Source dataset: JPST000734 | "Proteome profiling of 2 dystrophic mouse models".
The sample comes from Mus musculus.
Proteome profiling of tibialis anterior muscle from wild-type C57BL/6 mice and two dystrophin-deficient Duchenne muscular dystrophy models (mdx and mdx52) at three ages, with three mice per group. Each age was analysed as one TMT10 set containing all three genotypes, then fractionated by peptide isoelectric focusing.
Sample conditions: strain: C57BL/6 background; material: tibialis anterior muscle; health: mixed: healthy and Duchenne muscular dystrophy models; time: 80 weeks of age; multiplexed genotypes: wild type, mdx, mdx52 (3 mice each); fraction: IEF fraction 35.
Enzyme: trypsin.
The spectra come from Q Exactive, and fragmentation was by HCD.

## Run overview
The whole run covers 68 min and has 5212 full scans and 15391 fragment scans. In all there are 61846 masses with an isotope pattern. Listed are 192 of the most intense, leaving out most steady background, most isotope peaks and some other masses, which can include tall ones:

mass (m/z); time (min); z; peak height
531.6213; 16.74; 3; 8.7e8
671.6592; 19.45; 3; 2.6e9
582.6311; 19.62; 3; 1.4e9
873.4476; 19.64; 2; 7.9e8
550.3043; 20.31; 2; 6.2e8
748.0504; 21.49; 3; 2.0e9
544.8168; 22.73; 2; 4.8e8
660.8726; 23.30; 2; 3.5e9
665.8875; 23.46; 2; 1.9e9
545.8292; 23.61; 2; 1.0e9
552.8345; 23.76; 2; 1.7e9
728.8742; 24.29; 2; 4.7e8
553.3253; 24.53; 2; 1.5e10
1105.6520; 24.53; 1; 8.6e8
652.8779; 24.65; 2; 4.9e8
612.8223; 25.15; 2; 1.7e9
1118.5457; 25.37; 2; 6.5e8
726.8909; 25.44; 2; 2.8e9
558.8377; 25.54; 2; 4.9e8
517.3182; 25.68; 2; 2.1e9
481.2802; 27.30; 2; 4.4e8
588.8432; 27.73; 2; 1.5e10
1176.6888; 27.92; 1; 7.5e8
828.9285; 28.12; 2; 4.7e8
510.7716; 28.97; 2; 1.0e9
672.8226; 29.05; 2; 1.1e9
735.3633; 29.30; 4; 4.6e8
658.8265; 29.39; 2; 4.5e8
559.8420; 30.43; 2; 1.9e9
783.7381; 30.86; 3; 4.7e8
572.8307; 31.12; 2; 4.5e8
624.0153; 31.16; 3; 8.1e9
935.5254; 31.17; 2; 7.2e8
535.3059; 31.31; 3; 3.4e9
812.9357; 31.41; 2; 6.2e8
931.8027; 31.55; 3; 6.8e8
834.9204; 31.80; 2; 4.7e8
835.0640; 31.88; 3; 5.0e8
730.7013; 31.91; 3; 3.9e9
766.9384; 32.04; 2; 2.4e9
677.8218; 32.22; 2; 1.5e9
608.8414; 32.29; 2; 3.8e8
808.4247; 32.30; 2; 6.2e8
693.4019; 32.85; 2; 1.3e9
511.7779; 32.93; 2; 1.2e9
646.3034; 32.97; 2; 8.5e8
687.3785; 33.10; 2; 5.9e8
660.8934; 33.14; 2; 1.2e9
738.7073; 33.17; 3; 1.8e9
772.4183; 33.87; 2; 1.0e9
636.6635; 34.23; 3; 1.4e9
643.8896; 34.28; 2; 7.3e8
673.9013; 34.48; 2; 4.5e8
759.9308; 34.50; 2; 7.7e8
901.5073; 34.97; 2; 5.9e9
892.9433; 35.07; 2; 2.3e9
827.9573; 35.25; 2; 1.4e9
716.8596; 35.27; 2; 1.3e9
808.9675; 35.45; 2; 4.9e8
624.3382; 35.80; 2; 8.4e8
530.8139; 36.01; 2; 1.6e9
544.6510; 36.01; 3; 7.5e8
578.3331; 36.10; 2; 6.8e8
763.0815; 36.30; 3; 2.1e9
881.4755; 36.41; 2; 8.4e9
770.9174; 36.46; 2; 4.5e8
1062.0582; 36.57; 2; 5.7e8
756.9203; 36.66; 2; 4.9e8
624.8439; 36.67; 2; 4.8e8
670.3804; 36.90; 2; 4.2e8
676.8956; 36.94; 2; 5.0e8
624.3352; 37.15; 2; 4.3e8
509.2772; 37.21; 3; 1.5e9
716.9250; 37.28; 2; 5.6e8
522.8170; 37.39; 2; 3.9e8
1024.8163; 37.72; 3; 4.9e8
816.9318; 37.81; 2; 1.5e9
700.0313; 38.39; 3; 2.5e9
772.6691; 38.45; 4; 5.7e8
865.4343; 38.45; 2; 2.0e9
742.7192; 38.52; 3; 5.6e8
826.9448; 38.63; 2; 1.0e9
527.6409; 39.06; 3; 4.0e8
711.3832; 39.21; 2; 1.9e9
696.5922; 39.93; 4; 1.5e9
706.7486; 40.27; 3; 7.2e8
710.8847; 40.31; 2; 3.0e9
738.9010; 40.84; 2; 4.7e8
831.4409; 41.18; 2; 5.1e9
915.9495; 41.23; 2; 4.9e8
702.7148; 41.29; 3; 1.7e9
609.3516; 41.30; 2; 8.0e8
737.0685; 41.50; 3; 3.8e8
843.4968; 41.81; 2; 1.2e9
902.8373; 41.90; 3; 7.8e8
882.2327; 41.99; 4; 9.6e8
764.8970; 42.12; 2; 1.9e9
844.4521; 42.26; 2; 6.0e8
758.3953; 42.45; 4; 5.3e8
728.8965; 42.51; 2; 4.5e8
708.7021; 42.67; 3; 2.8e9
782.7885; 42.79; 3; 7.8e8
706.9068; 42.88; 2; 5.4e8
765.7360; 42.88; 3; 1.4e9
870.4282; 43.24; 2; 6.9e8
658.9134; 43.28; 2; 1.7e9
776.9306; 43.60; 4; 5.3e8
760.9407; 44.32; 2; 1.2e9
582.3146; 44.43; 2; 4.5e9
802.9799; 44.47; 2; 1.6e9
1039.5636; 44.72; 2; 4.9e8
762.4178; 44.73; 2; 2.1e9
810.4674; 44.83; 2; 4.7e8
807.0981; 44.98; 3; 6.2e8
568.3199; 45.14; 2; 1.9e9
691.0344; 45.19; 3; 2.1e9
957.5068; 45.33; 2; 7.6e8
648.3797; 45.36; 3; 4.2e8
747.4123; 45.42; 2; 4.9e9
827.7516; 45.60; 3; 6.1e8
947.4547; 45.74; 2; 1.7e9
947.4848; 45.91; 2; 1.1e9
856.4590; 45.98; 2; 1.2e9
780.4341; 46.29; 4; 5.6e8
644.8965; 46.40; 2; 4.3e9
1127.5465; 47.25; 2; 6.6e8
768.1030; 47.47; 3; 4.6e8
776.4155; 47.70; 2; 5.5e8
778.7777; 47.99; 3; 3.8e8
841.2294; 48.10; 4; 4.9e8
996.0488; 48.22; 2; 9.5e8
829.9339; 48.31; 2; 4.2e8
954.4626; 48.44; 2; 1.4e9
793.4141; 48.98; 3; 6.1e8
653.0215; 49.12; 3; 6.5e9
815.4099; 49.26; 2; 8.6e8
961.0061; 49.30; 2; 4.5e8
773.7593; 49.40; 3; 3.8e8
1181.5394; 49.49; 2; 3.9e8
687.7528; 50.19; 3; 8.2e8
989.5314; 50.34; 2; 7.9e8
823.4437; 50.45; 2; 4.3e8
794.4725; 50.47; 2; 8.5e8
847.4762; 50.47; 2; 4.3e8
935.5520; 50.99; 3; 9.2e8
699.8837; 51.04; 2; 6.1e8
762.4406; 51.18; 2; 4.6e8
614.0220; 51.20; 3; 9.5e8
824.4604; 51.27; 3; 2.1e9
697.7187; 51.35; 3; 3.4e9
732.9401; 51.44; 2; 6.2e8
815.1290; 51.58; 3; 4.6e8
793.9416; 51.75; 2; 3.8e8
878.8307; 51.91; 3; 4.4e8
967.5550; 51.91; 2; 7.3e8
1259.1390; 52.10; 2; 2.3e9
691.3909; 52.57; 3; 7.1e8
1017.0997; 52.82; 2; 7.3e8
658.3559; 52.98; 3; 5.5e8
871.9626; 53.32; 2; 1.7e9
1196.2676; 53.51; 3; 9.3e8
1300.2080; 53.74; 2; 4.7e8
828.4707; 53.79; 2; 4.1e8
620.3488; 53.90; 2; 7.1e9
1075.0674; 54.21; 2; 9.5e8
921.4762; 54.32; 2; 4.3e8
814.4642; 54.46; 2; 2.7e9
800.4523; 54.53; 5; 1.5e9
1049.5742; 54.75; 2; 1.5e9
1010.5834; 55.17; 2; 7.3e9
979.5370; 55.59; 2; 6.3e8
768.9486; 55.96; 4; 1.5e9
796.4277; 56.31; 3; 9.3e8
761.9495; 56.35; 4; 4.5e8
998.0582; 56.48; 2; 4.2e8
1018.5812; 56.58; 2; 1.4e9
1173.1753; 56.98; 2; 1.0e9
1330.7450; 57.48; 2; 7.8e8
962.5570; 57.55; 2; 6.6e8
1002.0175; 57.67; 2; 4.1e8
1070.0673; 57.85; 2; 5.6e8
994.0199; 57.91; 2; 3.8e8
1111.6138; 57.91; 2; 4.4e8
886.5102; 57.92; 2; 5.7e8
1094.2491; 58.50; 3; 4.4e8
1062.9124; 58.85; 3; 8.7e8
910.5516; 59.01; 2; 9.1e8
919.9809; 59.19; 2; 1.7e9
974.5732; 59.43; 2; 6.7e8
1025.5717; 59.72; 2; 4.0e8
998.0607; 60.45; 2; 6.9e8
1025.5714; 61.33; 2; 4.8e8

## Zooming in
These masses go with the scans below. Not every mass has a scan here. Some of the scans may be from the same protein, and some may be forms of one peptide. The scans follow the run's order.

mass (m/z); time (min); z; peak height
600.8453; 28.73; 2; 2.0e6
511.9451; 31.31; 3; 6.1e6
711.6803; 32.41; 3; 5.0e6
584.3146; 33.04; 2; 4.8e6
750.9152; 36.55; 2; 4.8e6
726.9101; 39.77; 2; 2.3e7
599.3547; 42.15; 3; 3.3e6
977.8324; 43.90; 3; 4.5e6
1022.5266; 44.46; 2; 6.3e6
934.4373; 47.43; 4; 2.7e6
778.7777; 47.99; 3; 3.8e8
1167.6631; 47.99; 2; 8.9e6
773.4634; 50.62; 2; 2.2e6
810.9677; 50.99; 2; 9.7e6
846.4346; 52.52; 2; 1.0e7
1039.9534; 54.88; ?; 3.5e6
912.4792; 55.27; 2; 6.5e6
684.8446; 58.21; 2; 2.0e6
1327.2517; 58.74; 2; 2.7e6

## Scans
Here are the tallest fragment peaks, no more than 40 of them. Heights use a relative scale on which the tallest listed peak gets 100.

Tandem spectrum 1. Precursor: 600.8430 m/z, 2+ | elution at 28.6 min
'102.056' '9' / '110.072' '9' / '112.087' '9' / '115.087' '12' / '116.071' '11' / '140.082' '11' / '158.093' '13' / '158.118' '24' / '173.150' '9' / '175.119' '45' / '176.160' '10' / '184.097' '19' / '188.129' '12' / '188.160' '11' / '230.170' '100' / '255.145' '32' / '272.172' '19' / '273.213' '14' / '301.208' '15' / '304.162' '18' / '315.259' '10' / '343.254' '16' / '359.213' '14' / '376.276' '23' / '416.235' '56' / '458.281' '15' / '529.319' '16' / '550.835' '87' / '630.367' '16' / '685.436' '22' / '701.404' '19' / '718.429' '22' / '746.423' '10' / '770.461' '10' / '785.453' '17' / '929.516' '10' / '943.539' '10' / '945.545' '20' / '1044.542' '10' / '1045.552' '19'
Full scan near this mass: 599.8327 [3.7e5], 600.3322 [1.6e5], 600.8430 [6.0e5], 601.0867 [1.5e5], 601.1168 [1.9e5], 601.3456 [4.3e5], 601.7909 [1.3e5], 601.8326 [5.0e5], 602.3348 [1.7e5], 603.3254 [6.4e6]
Candidates:
  (+229.16)-ADITAK(+100.02)PR - fairly high
Protein: Myosin-binding protein H (Mybph, P70402)
Labelled peaks: y1 +R at 175.119; y2 +P at 272.172; y6 at 785.453; b1 +(+229.16)-A at 301.208; b2 +D at 416.235; b3 +I at 529.319; b4 +T at 630.367; b5 +A at 701.404; b6 +K(+100.02) at 929.516; y1-NH3 at 158.093; y2-NH3 at 255.145; a1 at 273.213; imm. R-NH3 at 112.087; whole tag at 230.170

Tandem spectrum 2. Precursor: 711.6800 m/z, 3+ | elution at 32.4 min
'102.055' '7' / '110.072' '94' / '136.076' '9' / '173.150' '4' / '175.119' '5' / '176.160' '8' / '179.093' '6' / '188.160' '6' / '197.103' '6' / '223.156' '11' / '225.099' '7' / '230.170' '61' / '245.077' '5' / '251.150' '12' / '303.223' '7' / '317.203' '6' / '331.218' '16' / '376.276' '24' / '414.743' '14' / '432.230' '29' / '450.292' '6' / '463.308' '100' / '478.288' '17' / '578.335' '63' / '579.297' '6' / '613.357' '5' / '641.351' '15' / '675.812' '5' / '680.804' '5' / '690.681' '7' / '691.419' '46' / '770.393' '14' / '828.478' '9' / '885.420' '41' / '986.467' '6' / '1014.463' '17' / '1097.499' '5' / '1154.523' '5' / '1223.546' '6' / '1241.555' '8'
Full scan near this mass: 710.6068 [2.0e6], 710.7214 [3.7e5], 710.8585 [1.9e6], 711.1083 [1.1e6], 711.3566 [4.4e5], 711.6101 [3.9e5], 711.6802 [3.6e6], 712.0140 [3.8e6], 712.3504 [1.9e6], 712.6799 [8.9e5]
Candidates:
  (+229.16)-TFYEDEM(+15.99)GSHLDSK(+229.16) - high
Protein: A-kinase anchor protein 8-like (Akap8l, Q9R0L7)
Labelled peaks: y1 +K(+229.16) at 376.276; y2 +S at 463.308; y3 +D at 578.335; y4 +L at 691.419; y5 +H at 828.478; y5++ at 414.743; b1 +(+229.16)-T at 331.218; b2 +F at 478.288; b3 +Y at 641.351; b4 +E at 770.393; b5 +D at 885.420; b6 +E at 1014.463; y2-H2O++ at 223.156; b7-CH4SO at 1097.499; b8-CH4SO at 1154.523; b9-CH4SO at 1241.555; a1 at 303.223; a2 at 450.292; a3 at 613.357; a6 at 986.467; int(SH-CO) at 197.103; int(SH) at 225.099; int(ED) at 245.077; int(HL) at 251.150; imm. E at 102.055; imm. H at 110.072; imm. Y at 136.076; whole tag at 230.170

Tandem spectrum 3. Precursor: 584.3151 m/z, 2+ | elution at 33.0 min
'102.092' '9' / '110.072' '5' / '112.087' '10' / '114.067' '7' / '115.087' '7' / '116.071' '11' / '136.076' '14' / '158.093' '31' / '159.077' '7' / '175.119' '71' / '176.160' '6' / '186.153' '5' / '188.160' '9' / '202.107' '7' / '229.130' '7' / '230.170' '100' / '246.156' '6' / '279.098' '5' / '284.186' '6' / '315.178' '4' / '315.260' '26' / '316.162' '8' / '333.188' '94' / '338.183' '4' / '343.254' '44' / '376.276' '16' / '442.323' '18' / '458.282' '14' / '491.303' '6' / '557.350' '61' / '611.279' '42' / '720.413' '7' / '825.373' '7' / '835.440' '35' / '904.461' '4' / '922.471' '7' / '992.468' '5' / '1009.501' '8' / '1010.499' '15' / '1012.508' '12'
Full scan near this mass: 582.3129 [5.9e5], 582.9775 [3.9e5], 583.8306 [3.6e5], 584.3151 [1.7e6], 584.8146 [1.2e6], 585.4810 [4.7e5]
Candidates:
  (+229.16)-LVDYDSAR - high
Protein: Myc box-dependent-interacting protein 1 (Bin1, O08539) (or a close relative)
Labelled peaks: y1 +R at 175.119; y2 +A at 246.156; y3 +S at 333.188; y5 +YD at 611.279; y7 +VD at 825.373; b1 +(+229.16)-L at 343.254; b2 +V at 442.323; b3 +D at 557.350; b4 +Y at 720.413; b5 +D at 835.440; b6 +S at 922.471; y1-NH3 at 158.093; y2-NH3 at 229.130; y3-H2O at 315.178; y3-NH3 at 316.162; b6-H2O at 904.461; a1 at 315.260; int(SA) at 159.077; int(DY) at 279.098; imm. R-NH3 at 112.087; imm. Y at 136.076; whole tag at 230.170

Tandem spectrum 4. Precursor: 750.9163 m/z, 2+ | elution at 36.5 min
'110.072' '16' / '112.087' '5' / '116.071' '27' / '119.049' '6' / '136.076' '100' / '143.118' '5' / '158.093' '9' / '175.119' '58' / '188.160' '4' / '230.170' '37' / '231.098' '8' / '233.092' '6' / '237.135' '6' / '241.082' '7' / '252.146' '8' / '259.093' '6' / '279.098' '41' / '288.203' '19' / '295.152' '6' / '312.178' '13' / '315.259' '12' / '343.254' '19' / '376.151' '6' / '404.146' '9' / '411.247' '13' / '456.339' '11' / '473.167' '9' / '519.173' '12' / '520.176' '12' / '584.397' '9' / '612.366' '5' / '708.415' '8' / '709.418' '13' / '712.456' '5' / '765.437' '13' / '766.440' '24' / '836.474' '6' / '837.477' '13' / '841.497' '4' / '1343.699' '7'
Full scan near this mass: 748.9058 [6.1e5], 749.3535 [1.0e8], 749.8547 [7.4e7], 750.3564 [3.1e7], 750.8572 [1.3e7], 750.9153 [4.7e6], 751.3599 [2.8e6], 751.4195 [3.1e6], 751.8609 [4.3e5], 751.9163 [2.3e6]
Candidates:
  (+229.16)-LLQQENEELR - high
Protein: Tight junction-associated protein 1 (Tjap1, Q9DCD5)
Labelled peaks: y1 +R at 175.119; y2 +L at 288.203; b1 +(+229.16)-L at 343.254; b2 +L at 456.339; b3 +Q at 584.397; b4 +Q at 712.456; b5 +E at 841.497; y1-NH3 at 158.093; a1 at 315.259; imm. R-NH3 at 112.087; whole tag at 230.170

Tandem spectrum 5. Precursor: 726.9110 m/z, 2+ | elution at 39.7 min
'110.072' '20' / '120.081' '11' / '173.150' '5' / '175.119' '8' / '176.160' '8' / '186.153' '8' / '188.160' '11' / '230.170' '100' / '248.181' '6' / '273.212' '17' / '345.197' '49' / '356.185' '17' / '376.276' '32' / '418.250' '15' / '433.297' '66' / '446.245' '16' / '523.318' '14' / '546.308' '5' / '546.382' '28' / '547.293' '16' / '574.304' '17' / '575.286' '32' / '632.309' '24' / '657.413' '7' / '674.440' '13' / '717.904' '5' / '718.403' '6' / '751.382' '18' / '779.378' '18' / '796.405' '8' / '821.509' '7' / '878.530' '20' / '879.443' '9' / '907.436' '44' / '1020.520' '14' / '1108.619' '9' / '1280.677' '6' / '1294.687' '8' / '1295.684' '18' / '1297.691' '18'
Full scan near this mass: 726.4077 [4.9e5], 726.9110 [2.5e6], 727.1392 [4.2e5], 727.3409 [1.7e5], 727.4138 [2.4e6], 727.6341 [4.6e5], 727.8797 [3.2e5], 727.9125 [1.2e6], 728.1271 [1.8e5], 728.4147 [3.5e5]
Candidates:
  (+229.16)-DTEGFQIGK(+229.16) - high
Protein: Short/branched chain specific acyl-CoA dehydrogenase, mitochondrial (Acadsb, Q9DBL1)
Labelled peaks: y1 +K(+229.16) at 376.276; y2 +G at 433.297; y3 +I at 546.382; y4 +Q at 674.440; y5 +F at 821.509; y6 +G at 878.530; y8 +TE at 1108.619; b1 +(+229.16)-D at 345.197; b2 +T at 446.245; b3 +E at 575.286; b4 +G at 632.309; b5 +F at 779.378; b6 +Q at 907.436; b7 +I at 1020.520; y4-NH3 at 657.413; a2 at 418.250; a3 at 547.293; a5 at 751.382; a6 at 879.443; precursor-H2O++ at 717.904; imm. F at 120.081; whole tag at 230.170; precursor-H2O++ 13C at 718.403

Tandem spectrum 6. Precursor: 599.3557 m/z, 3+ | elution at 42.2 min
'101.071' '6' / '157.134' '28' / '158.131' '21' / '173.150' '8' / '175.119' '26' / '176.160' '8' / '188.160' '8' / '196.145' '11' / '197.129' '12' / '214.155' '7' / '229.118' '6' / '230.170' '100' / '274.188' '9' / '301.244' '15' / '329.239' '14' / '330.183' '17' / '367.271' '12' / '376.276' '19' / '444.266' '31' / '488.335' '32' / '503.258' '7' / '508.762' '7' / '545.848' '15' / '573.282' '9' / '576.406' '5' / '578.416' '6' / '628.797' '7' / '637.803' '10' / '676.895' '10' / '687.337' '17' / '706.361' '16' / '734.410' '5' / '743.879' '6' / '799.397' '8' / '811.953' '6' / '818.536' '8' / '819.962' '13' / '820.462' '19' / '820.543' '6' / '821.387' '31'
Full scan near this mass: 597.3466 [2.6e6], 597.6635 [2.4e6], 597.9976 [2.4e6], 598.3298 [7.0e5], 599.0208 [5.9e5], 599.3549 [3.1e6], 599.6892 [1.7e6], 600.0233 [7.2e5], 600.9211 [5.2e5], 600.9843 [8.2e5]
Candidates:
  (+229.16)-VDFDDIQ(+0.98)K(+229.16)K(+229.16) - fairly high
Protein: Troponin T, fast skeletal muscle (Tnnt3, Q9QZ47)
Labelled peaks: y1 +K(+229.16) at 376.276; y2++ +K(+229.16) at 367.271; y4++ +IQ(+0.98) at 488.335; y5++ +D at 545.848; y7++ +FD at 676.895; y8++ +D at 734.410; b1 +(+229.16)-V at 329.239; b2 +D at 444.266; b4 +FD at 706.361; b5 +D at 821.387; a1 at 301.244; whole tag at 230.170

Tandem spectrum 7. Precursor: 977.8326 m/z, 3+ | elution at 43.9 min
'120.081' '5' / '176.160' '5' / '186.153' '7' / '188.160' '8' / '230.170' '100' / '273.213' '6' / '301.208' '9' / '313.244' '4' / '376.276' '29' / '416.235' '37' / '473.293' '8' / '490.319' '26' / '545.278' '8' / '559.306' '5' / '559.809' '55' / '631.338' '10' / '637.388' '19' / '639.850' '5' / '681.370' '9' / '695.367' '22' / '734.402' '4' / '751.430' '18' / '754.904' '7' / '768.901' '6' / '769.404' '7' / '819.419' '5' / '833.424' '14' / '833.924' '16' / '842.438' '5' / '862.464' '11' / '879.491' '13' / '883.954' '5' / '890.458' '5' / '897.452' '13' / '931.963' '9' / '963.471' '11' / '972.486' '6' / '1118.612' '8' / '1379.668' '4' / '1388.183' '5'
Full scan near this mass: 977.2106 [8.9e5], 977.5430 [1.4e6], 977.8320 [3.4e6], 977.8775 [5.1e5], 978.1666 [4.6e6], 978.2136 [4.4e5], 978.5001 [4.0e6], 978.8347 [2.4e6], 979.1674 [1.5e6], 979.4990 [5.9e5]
Candidates:
  (+229.16)-ADETK(+229.16)DE(+14.02)QFEQC(+57.02)VQNFNK(+229.16) - fairly high
Protein: Myc box-dependent-interacting protein 1 (Bin1, O08539)
Labelled peaks: y1 +K(+229.16) at 376.276; y2 +N at 490.319; y3 +F at 637.388; y4 +N at 751.430; y5 +Q at 879.491; b1 +(+229.16)-A at 301.208; b2 +D at 416.235; b3 +E at 545.278; b6 +TK(+229.16)D at 1118.612; b6++ at 559.809; b7++ +E(+14.02) at 631.338; b8++ +Q at 695.367; b9++ +F at 768.901; b10++ +E at 833.424; b11++ +Q at 897.452; y2-NH3 at 473.293; y4-NH3 at 734.402; y5-NH3 at 862.464; a1 at 273.213; imm. F at 120.081; whole tag at 230.170; b9++ 13C at 769.404; b10++ 13C at 833.924

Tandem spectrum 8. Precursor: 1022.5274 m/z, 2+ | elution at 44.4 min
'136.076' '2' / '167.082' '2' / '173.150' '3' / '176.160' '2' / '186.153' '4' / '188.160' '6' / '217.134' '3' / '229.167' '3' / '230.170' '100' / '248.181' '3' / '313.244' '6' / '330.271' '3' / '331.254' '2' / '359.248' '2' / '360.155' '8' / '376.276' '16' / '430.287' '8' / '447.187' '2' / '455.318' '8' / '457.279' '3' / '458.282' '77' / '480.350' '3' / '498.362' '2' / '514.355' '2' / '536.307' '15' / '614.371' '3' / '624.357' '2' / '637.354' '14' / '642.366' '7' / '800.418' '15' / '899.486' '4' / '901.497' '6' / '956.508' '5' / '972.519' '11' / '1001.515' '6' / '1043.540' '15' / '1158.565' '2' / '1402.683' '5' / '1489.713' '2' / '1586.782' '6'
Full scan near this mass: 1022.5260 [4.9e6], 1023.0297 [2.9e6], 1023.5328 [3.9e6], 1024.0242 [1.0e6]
Candidates:
  (+229.16)-K(+100.02)PSPFDSGVYTC(+57.02)K(+229.16) - fairly high
Protein: Myosin-binding protein H (Mybph, P70402)
Labelled peaks: y1 +K(+229.16) at 376.276; y2 +C(+57.02) at 536.307; y3 +T at 637.354; y4 +Y at 800.418; y5 +V at 899.486; y6 +G at 956.508; y7 +S at 1043.540; y8 +D at 1158.565; y10 +PF at 1402.683; y11 +S at 1489.713; y12 +P at 1586.782; b1 +(+229.16)-K(+100.02) at 458.282; b3 +PS at 642.366; b6 +PFD at 1001.515; y1-NH3 at 359.248; b3-H2O at 624.357; a1 at 430.287; a3 at 614.371; int(PFD) at 360.155; int(SPFD) at 447.187; imm. Y at 136.076; whole tag at 230.170

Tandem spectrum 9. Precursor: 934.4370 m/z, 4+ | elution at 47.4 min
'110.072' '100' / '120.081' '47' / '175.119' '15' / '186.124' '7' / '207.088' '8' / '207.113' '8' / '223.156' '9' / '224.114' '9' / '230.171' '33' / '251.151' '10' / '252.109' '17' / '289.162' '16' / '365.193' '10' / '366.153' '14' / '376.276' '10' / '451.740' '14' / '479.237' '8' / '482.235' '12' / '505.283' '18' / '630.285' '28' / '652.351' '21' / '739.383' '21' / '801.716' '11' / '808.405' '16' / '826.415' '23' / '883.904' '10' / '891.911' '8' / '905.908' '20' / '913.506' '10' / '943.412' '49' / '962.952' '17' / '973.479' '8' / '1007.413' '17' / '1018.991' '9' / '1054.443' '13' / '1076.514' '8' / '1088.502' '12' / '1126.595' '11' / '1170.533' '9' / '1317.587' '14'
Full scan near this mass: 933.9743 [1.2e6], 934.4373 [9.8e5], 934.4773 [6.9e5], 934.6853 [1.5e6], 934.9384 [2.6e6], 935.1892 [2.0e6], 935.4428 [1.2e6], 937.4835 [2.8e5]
Candidates:
  (+229.16)-SSTFSSFDNDIENHLIGGHNVVQPTDM(+15.99)EENR - fairly high
Protein: TBC1 domain family member 1 (Tbc1d1, Q60949)
Labelled peaks: y1 +R at 175.119; y2 +N at 289.162; y8 at 1007.413; b3 +(+229.16)-SST at 505.283; b4 +F at 652.351; b5 +S at 739.383; b6 +S at 826.415; b7 +F at 973.479; b8 +D at 1088.502; b10 +ND at 1317.587; b14++ at 905.908; b16++ +LI at 1018.991; y5-CH4SO at 630.285; y8-CH4SO at 943.412; y10-CH4SO at 1170.533; b6-H2O at 808.405; int(HL-CO) at 223.156; int(NH-CO) at 224.114; int(HL) at 251.151; int(NH) at 252.109; int(NHL) at 365.193; int(GGHN) at 366.153; imm. H at 110.072; imm. F at 120.081; whole tag at 230.171

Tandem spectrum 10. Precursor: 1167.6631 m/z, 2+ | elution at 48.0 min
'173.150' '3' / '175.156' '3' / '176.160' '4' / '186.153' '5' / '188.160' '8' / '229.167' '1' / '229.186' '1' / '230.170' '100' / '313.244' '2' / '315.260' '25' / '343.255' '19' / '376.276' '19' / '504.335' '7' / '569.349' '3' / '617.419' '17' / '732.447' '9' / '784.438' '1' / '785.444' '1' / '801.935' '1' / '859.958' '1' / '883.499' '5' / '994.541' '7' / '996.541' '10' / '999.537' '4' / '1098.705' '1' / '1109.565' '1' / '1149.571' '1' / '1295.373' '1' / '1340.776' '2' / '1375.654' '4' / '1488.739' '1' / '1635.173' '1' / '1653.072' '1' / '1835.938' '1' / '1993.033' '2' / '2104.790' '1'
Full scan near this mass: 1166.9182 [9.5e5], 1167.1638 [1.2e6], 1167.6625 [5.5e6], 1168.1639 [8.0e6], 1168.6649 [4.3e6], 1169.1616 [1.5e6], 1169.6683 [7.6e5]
Candidates:
  (+229.16)-IPEGE(+14.02)K(+229.16)VDFDDIQK(+229.16) - fairly high
Protein: Troponin T, fast skeletal muscle (Tnnt3, Q9QZ47)
Labelled peaks: y1 +K(+229.16) at 376.276; y2 +Q at 504.335; y3 +I at 617.419; y4 +D at 732.447; y6 +FD at 994.541; y7 +D at 1109.565; y11++ at 883.499; y13++ +PE at 996.541; b1 +(+229.16)-I at 343.255; b3 +PE at 569.349; b8 at 1340.776; b10++ +FD at 801.935; a1 at 315.260; int(PEGE(+14.02)K(+229.16)) at 784.438; whole tag at 230.170

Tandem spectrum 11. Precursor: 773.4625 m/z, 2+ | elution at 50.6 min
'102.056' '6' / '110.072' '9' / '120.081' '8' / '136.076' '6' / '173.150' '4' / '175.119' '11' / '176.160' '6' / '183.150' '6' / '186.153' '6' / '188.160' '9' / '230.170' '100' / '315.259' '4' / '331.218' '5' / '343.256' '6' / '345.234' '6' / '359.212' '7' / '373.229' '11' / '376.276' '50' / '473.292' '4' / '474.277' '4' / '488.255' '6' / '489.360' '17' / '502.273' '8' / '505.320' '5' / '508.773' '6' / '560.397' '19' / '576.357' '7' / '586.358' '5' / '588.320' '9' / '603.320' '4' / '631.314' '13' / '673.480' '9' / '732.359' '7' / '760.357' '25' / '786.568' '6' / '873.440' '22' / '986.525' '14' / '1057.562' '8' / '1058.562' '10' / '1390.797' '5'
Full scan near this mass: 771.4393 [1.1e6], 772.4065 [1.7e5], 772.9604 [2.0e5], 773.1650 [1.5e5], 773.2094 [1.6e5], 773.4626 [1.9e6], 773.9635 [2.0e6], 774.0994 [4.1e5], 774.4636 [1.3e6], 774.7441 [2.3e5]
Candidates:
  (+229.16)-EEE(+14.02)ELIALK(+229.16) - very low
  (+229.16)-E(+14.02)EEELIALK(+229.16) - very low
  (+229.16)-EE(+14.02)EELIALK(+229.16) - very low
The doubt is over which residue is modified.
Protein: Troponin T, fast skeletal muscle (Tnnt3, Q9QZ47) (or a close relative)
Labelled peaks under the best match: y1 +K(+229.16) at 376.276; y2 +L at 489.360; y3 +A at 560.397; y4 +I at 673.480; y5 +L at 786.568; b1 +(+229.16)-E at 359.212; b2 +E at 488.255; b3 +E(+14.02) at 631.314; b4 +E at 760.357; b5 +L at 873.440; b6 +I at 986.525; b7 +A at 1057.562; a1 at 331.218; a3 at 603.320; a4 at 732.359; imm. E at 102.056; whole tag at 230.170; b7 13C at 1058.562

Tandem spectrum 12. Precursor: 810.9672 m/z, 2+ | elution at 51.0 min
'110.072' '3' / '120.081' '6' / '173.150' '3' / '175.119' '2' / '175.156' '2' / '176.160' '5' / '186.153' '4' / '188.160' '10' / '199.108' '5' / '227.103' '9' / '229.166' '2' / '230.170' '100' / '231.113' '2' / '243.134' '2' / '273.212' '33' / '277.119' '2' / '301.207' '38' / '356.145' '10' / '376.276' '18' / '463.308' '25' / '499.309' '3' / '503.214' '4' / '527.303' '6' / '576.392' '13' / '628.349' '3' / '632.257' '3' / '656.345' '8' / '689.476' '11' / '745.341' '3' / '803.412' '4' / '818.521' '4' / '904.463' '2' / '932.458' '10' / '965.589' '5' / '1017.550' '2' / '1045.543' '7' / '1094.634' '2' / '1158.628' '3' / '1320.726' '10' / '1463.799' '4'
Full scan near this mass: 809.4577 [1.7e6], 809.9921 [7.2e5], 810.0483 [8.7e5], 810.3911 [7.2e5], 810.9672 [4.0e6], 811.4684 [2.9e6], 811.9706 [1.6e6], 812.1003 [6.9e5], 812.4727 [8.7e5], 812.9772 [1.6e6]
Candidates:
  (+229.16)-APEEFELLSK(+229.16) - high
Protein: Trimethyllysine dioxygenase, mitochondrial (Tmlhe, Q91ZE0)
Labelled peaks: y1 +K(+229.16) at 376.276; y2 +S at 463.308; y3 +L at 576.392; y4 +L at 689.476; y5 +E at 818.521; y6 +F at 965.589; y7 +E at 1094.634; y9 +PE at 1320.726; b1 +(+229.16)-A at 301.207; b3 +PE at 527.303; b4 +E at 656.345; b5 +F at 803.412; b6 +E at 932.458; b7 +L at 1045.543; b8 +L at 1158.628; a1 at 273.212; a3 at 499.309; a4 at 628.349; a6 at 904.463; a7 at 1017.550; int(PE-CO) at 199.108; int(PE) at 227.103; int(EL) at 243.134; int(EF) at 277.119; int(PEE) at 356.145; int(PEEF) at 503.214; int(PEEFE) at 632.257; int(PEEFEL) at 745.341; imm. F at 120.081; whole tag at 230.170

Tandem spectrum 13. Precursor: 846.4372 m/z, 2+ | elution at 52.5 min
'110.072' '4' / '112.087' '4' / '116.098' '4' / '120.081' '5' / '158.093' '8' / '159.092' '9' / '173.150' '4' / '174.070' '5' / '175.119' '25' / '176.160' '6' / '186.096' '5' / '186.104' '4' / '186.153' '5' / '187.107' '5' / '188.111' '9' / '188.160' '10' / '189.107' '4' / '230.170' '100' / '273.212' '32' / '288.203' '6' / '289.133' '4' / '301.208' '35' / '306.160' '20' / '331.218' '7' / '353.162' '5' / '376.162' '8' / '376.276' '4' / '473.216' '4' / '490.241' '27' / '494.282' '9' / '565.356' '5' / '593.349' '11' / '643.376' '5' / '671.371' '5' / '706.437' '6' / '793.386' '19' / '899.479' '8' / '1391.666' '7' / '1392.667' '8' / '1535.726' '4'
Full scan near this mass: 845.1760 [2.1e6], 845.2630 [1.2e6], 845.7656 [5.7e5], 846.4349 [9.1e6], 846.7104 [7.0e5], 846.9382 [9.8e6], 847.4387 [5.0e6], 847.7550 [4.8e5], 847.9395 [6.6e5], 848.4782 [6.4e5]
Candidates:
  (+229.16)-APSWIDTGLSEMR - fairly high
Protein: Alpha-crystallin B chain (Cryab, P23927)
Labelled peaks: y1 +R at 175.119; y2 +M at 306.160; y7 at 793.386; y12 at 1391.666; b1 +(+229.16)-A at 301.208; b4 +PSW at 671.371; b6 +ID at 899.479; y1-NH3 at 158.093; y2-NH3 at 289.133; a1 at 273.212; a4 at 643.376; imm. R-NH3 at 112.087; imm. W at 159.092; whole tag at 230.170; y12 13C at 1392.667

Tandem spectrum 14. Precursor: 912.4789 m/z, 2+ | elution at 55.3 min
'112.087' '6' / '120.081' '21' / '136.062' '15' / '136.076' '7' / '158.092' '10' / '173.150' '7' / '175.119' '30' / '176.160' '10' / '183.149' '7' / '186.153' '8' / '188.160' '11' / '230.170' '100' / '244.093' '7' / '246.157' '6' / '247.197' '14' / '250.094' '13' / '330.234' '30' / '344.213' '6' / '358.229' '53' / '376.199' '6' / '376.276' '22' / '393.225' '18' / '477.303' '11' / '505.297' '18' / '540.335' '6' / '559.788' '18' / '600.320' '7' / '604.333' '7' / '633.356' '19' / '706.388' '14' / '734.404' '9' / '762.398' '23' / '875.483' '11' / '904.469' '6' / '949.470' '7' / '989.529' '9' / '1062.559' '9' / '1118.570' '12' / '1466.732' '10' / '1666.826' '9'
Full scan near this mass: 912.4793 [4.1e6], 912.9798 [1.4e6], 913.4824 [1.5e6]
Candidates:
  (+229.16)-QFQELNELAEFAR - high
Protein: Calcium release-activated calcium channel protein 1 (Orai1, Q8BWG9)
Labelled peaks: y1 +R at 175.119; y2 +A at 246.157; y3 +F at 393.225; y6 +LAE at 706.388; y8 +NE at 949.470; y9 +L at 1062.559; y12 +FQE at 1466.732; b1 +(+229.16)-Q at 358.229; b2 +F at 505.297; b3 +Q at 633.356; b4 +E at 762.398; b5 +L at 875.483; b6 +N at 989.529; b7 +E at 1118.570; y1-NH3 at 158.092; y3-NH3 at 376.199; a1 at 330.234; a2 at 477.303; a4 at 734.404; int(NE) at 244.093; imm. R-NH3 at 112.087; imm. F at 120.081; whole tag at 230.170

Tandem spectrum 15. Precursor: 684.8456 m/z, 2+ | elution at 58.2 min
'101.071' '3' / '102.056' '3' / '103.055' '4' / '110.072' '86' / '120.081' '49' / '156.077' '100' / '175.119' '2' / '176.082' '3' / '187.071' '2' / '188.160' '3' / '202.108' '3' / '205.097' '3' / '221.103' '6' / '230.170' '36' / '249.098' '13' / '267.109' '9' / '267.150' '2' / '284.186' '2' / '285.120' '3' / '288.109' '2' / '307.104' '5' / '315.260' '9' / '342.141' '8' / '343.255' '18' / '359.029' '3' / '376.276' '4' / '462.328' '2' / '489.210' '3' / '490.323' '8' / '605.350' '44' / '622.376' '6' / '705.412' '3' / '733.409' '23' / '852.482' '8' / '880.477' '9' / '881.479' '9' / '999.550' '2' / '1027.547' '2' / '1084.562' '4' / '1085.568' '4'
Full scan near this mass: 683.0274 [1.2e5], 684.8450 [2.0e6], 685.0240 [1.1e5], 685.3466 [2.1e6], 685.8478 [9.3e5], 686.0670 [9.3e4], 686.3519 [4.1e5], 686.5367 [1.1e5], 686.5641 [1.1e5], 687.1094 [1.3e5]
Candidates:
  (+229.16)-LFDQFFGEH - high
Protein: Alpha-crystallin B chain (Cryab, P23927)
Labelled peaks: y1 +H at 156.077; y2 +E at 285.120; y3 +G at 342.141; y4 +F at 489.210; b1 +(+229.16)-L at 343.255; b2 +F at 490.323; b3 +D at 605.350; b4 +Q at 733.409; b5 +F at 880.477; b6 +F at 1027.547; b7 +G at 1084.562; y2-H2O at 267.109; a1 at 315.260; a2 at 462.328; a4 at 705.412; a5 at 852.482; a6 at 999.550; int(GE) at 187.071; int(FG) at 205.097; imm. Q at 101.071; imm. E at 102.056; imm. H at 110.072; imm. F at 120.081; whole tag at 230.170; b5 13C at 881.479; b7 13C at 1085.568

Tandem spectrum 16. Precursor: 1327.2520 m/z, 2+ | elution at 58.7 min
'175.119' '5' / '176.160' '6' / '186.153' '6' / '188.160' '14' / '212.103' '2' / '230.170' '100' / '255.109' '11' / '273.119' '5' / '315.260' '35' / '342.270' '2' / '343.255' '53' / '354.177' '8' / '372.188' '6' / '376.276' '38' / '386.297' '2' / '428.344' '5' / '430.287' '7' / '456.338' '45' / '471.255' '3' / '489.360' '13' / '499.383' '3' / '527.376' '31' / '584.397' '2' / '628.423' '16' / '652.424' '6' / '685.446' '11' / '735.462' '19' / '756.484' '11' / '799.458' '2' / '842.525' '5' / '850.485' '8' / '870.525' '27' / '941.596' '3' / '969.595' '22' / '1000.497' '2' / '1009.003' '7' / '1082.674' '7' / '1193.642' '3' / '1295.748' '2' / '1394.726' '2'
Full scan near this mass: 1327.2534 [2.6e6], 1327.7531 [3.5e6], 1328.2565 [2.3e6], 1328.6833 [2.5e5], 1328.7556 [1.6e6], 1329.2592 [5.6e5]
Candidates:
  (+229.16)-ILATGANVILTTGGIDDM(+15.99)YLK(+229.16) - high
Protein: T-complex protein 1 subunit alpha (Tcp1, P11983)
Labelled peaks: y1 +K(+229.16) at 376.276; y2 +L at 489.360; y3 +Y at 652.424; y4 +M(+15.99) at 799.458; b1 +(+229.16)-I at 343.255; b2 +L at 456.338; b3 +A at 527.376; b4 +T at 628.423; b5 +G at 685.446; b6 +A at 756.484; b7 +N at 870.525; b8 +V at 969.595; b9 +I at 1082.674; y4-CH4SO at 735.462; y5-CH4SO at 850.485; a1 at 315.260; a2 at 428.344; a3 at 499.383; a7 at 842.525; a8 at 941.596; whole tag at 230.170

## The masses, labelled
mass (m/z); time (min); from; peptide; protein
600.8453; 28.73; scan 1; (+229.16)-ADITAK(+100.02)PR; Mybph
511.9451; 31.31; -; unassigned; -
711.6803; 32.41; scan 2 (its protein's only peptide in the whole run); (+229.16)-TFYEDEM(+15.99)GSHLDSK(+229.16); Akap8l (rests on one peptide)
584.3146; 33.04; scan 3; (+229.16)-LVDYDSAR; Bin1 (or a close relative)
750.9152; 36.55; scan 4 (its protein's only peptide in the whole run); (+229.16)-LLQQENEELR; Tjap1 (rests on one peptide)
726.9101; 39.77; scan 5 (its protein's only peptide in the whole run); (+229.16)-DTEGFQIGK(+229.16); Acadsb (rests on one peptide)
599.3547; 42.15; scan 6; (+229.16)-VDFDDIQ(+0.98)K(+229.16)K(+229.16); Tnnt3
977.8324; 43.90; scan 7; (+229.16)-ADETK(+229.16)DE(+14.02)QFEQC(+57.02)VQNFNK(+229.16); Bin1
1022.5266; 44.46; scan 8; (+229.16)-K(+100.02)PSPFDSGVYTC(+57.02)K(+229.16); Mybph
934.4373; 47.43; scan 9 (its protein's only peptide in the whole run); (+229.16)-SSTFSSFDNDIENHLIGGHNVVQPTDM(+15.99)EENR; Tbc1d1 (rests on one peptide)
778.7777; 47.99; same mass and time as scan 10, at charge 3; (+229.16)-IPEGE(+14.02)K(+229.16)VDFDDIQK(+229.16); Tnnt3
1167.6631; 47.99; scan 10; (+229.16)-IPEGE(+14.02)K(+229.16)VDFDDIQK(+229.16); Tnnt3
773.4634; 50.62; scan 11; (+229.16)-EEE(+14.02)ELIALK(+229.16) (site uncertain); Tnnt3 (or a close relative)
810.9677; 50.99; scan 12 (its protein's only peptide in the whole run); (+229.16)-APEEFELLSK(+229.16); Tmlhe (rests on one peptide)
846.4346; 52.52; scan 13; (+229.16)-APSWIDTGLSEMR; Cryab
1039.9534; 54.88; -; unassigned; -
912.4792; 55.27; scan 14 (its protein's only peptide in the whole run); (+229.16)-QFQELNELAEFAR; Orai1 (rests on one peptide)
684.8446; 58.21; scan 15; (+229.16)-LFDQFFGEH; Cryab
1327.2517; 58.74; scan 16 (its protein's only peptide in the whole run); (+229.16)-ILATGANVILTTGGIDDM(+15.99)YLK(+229.16); Tcp1 (rests on one peptide)

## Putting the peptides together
- Scans 1 and 8: 2 peptides of Myosin-binding protein H (Mybph, P70402). These scans cover residues 370-377 and 449-461 of its 483 residues.
- Scans 3 and 7: 2 peptides of Myc box-dependent-interacting protein 1 (Bin1, O08539). These scans cover residues 36-53 and 147-154 of its 588 residues. 1 of the peptides could also come from a close relative.
- Scans 6, 10 and 11: 3 peptides of Troponin T, fast skeletal muscle (Tnnt3, Q9QZ47). These scans cover residues 62-76 and 99-107 of its 272 residues. 1 of the peptides could also come from a close relative.
- Scans 13 and 15: 2 peptides of Alpha-crystallin B chain (Cryab, P23927). These scans cover residues 23-31 and 57-69 of its 175 residues.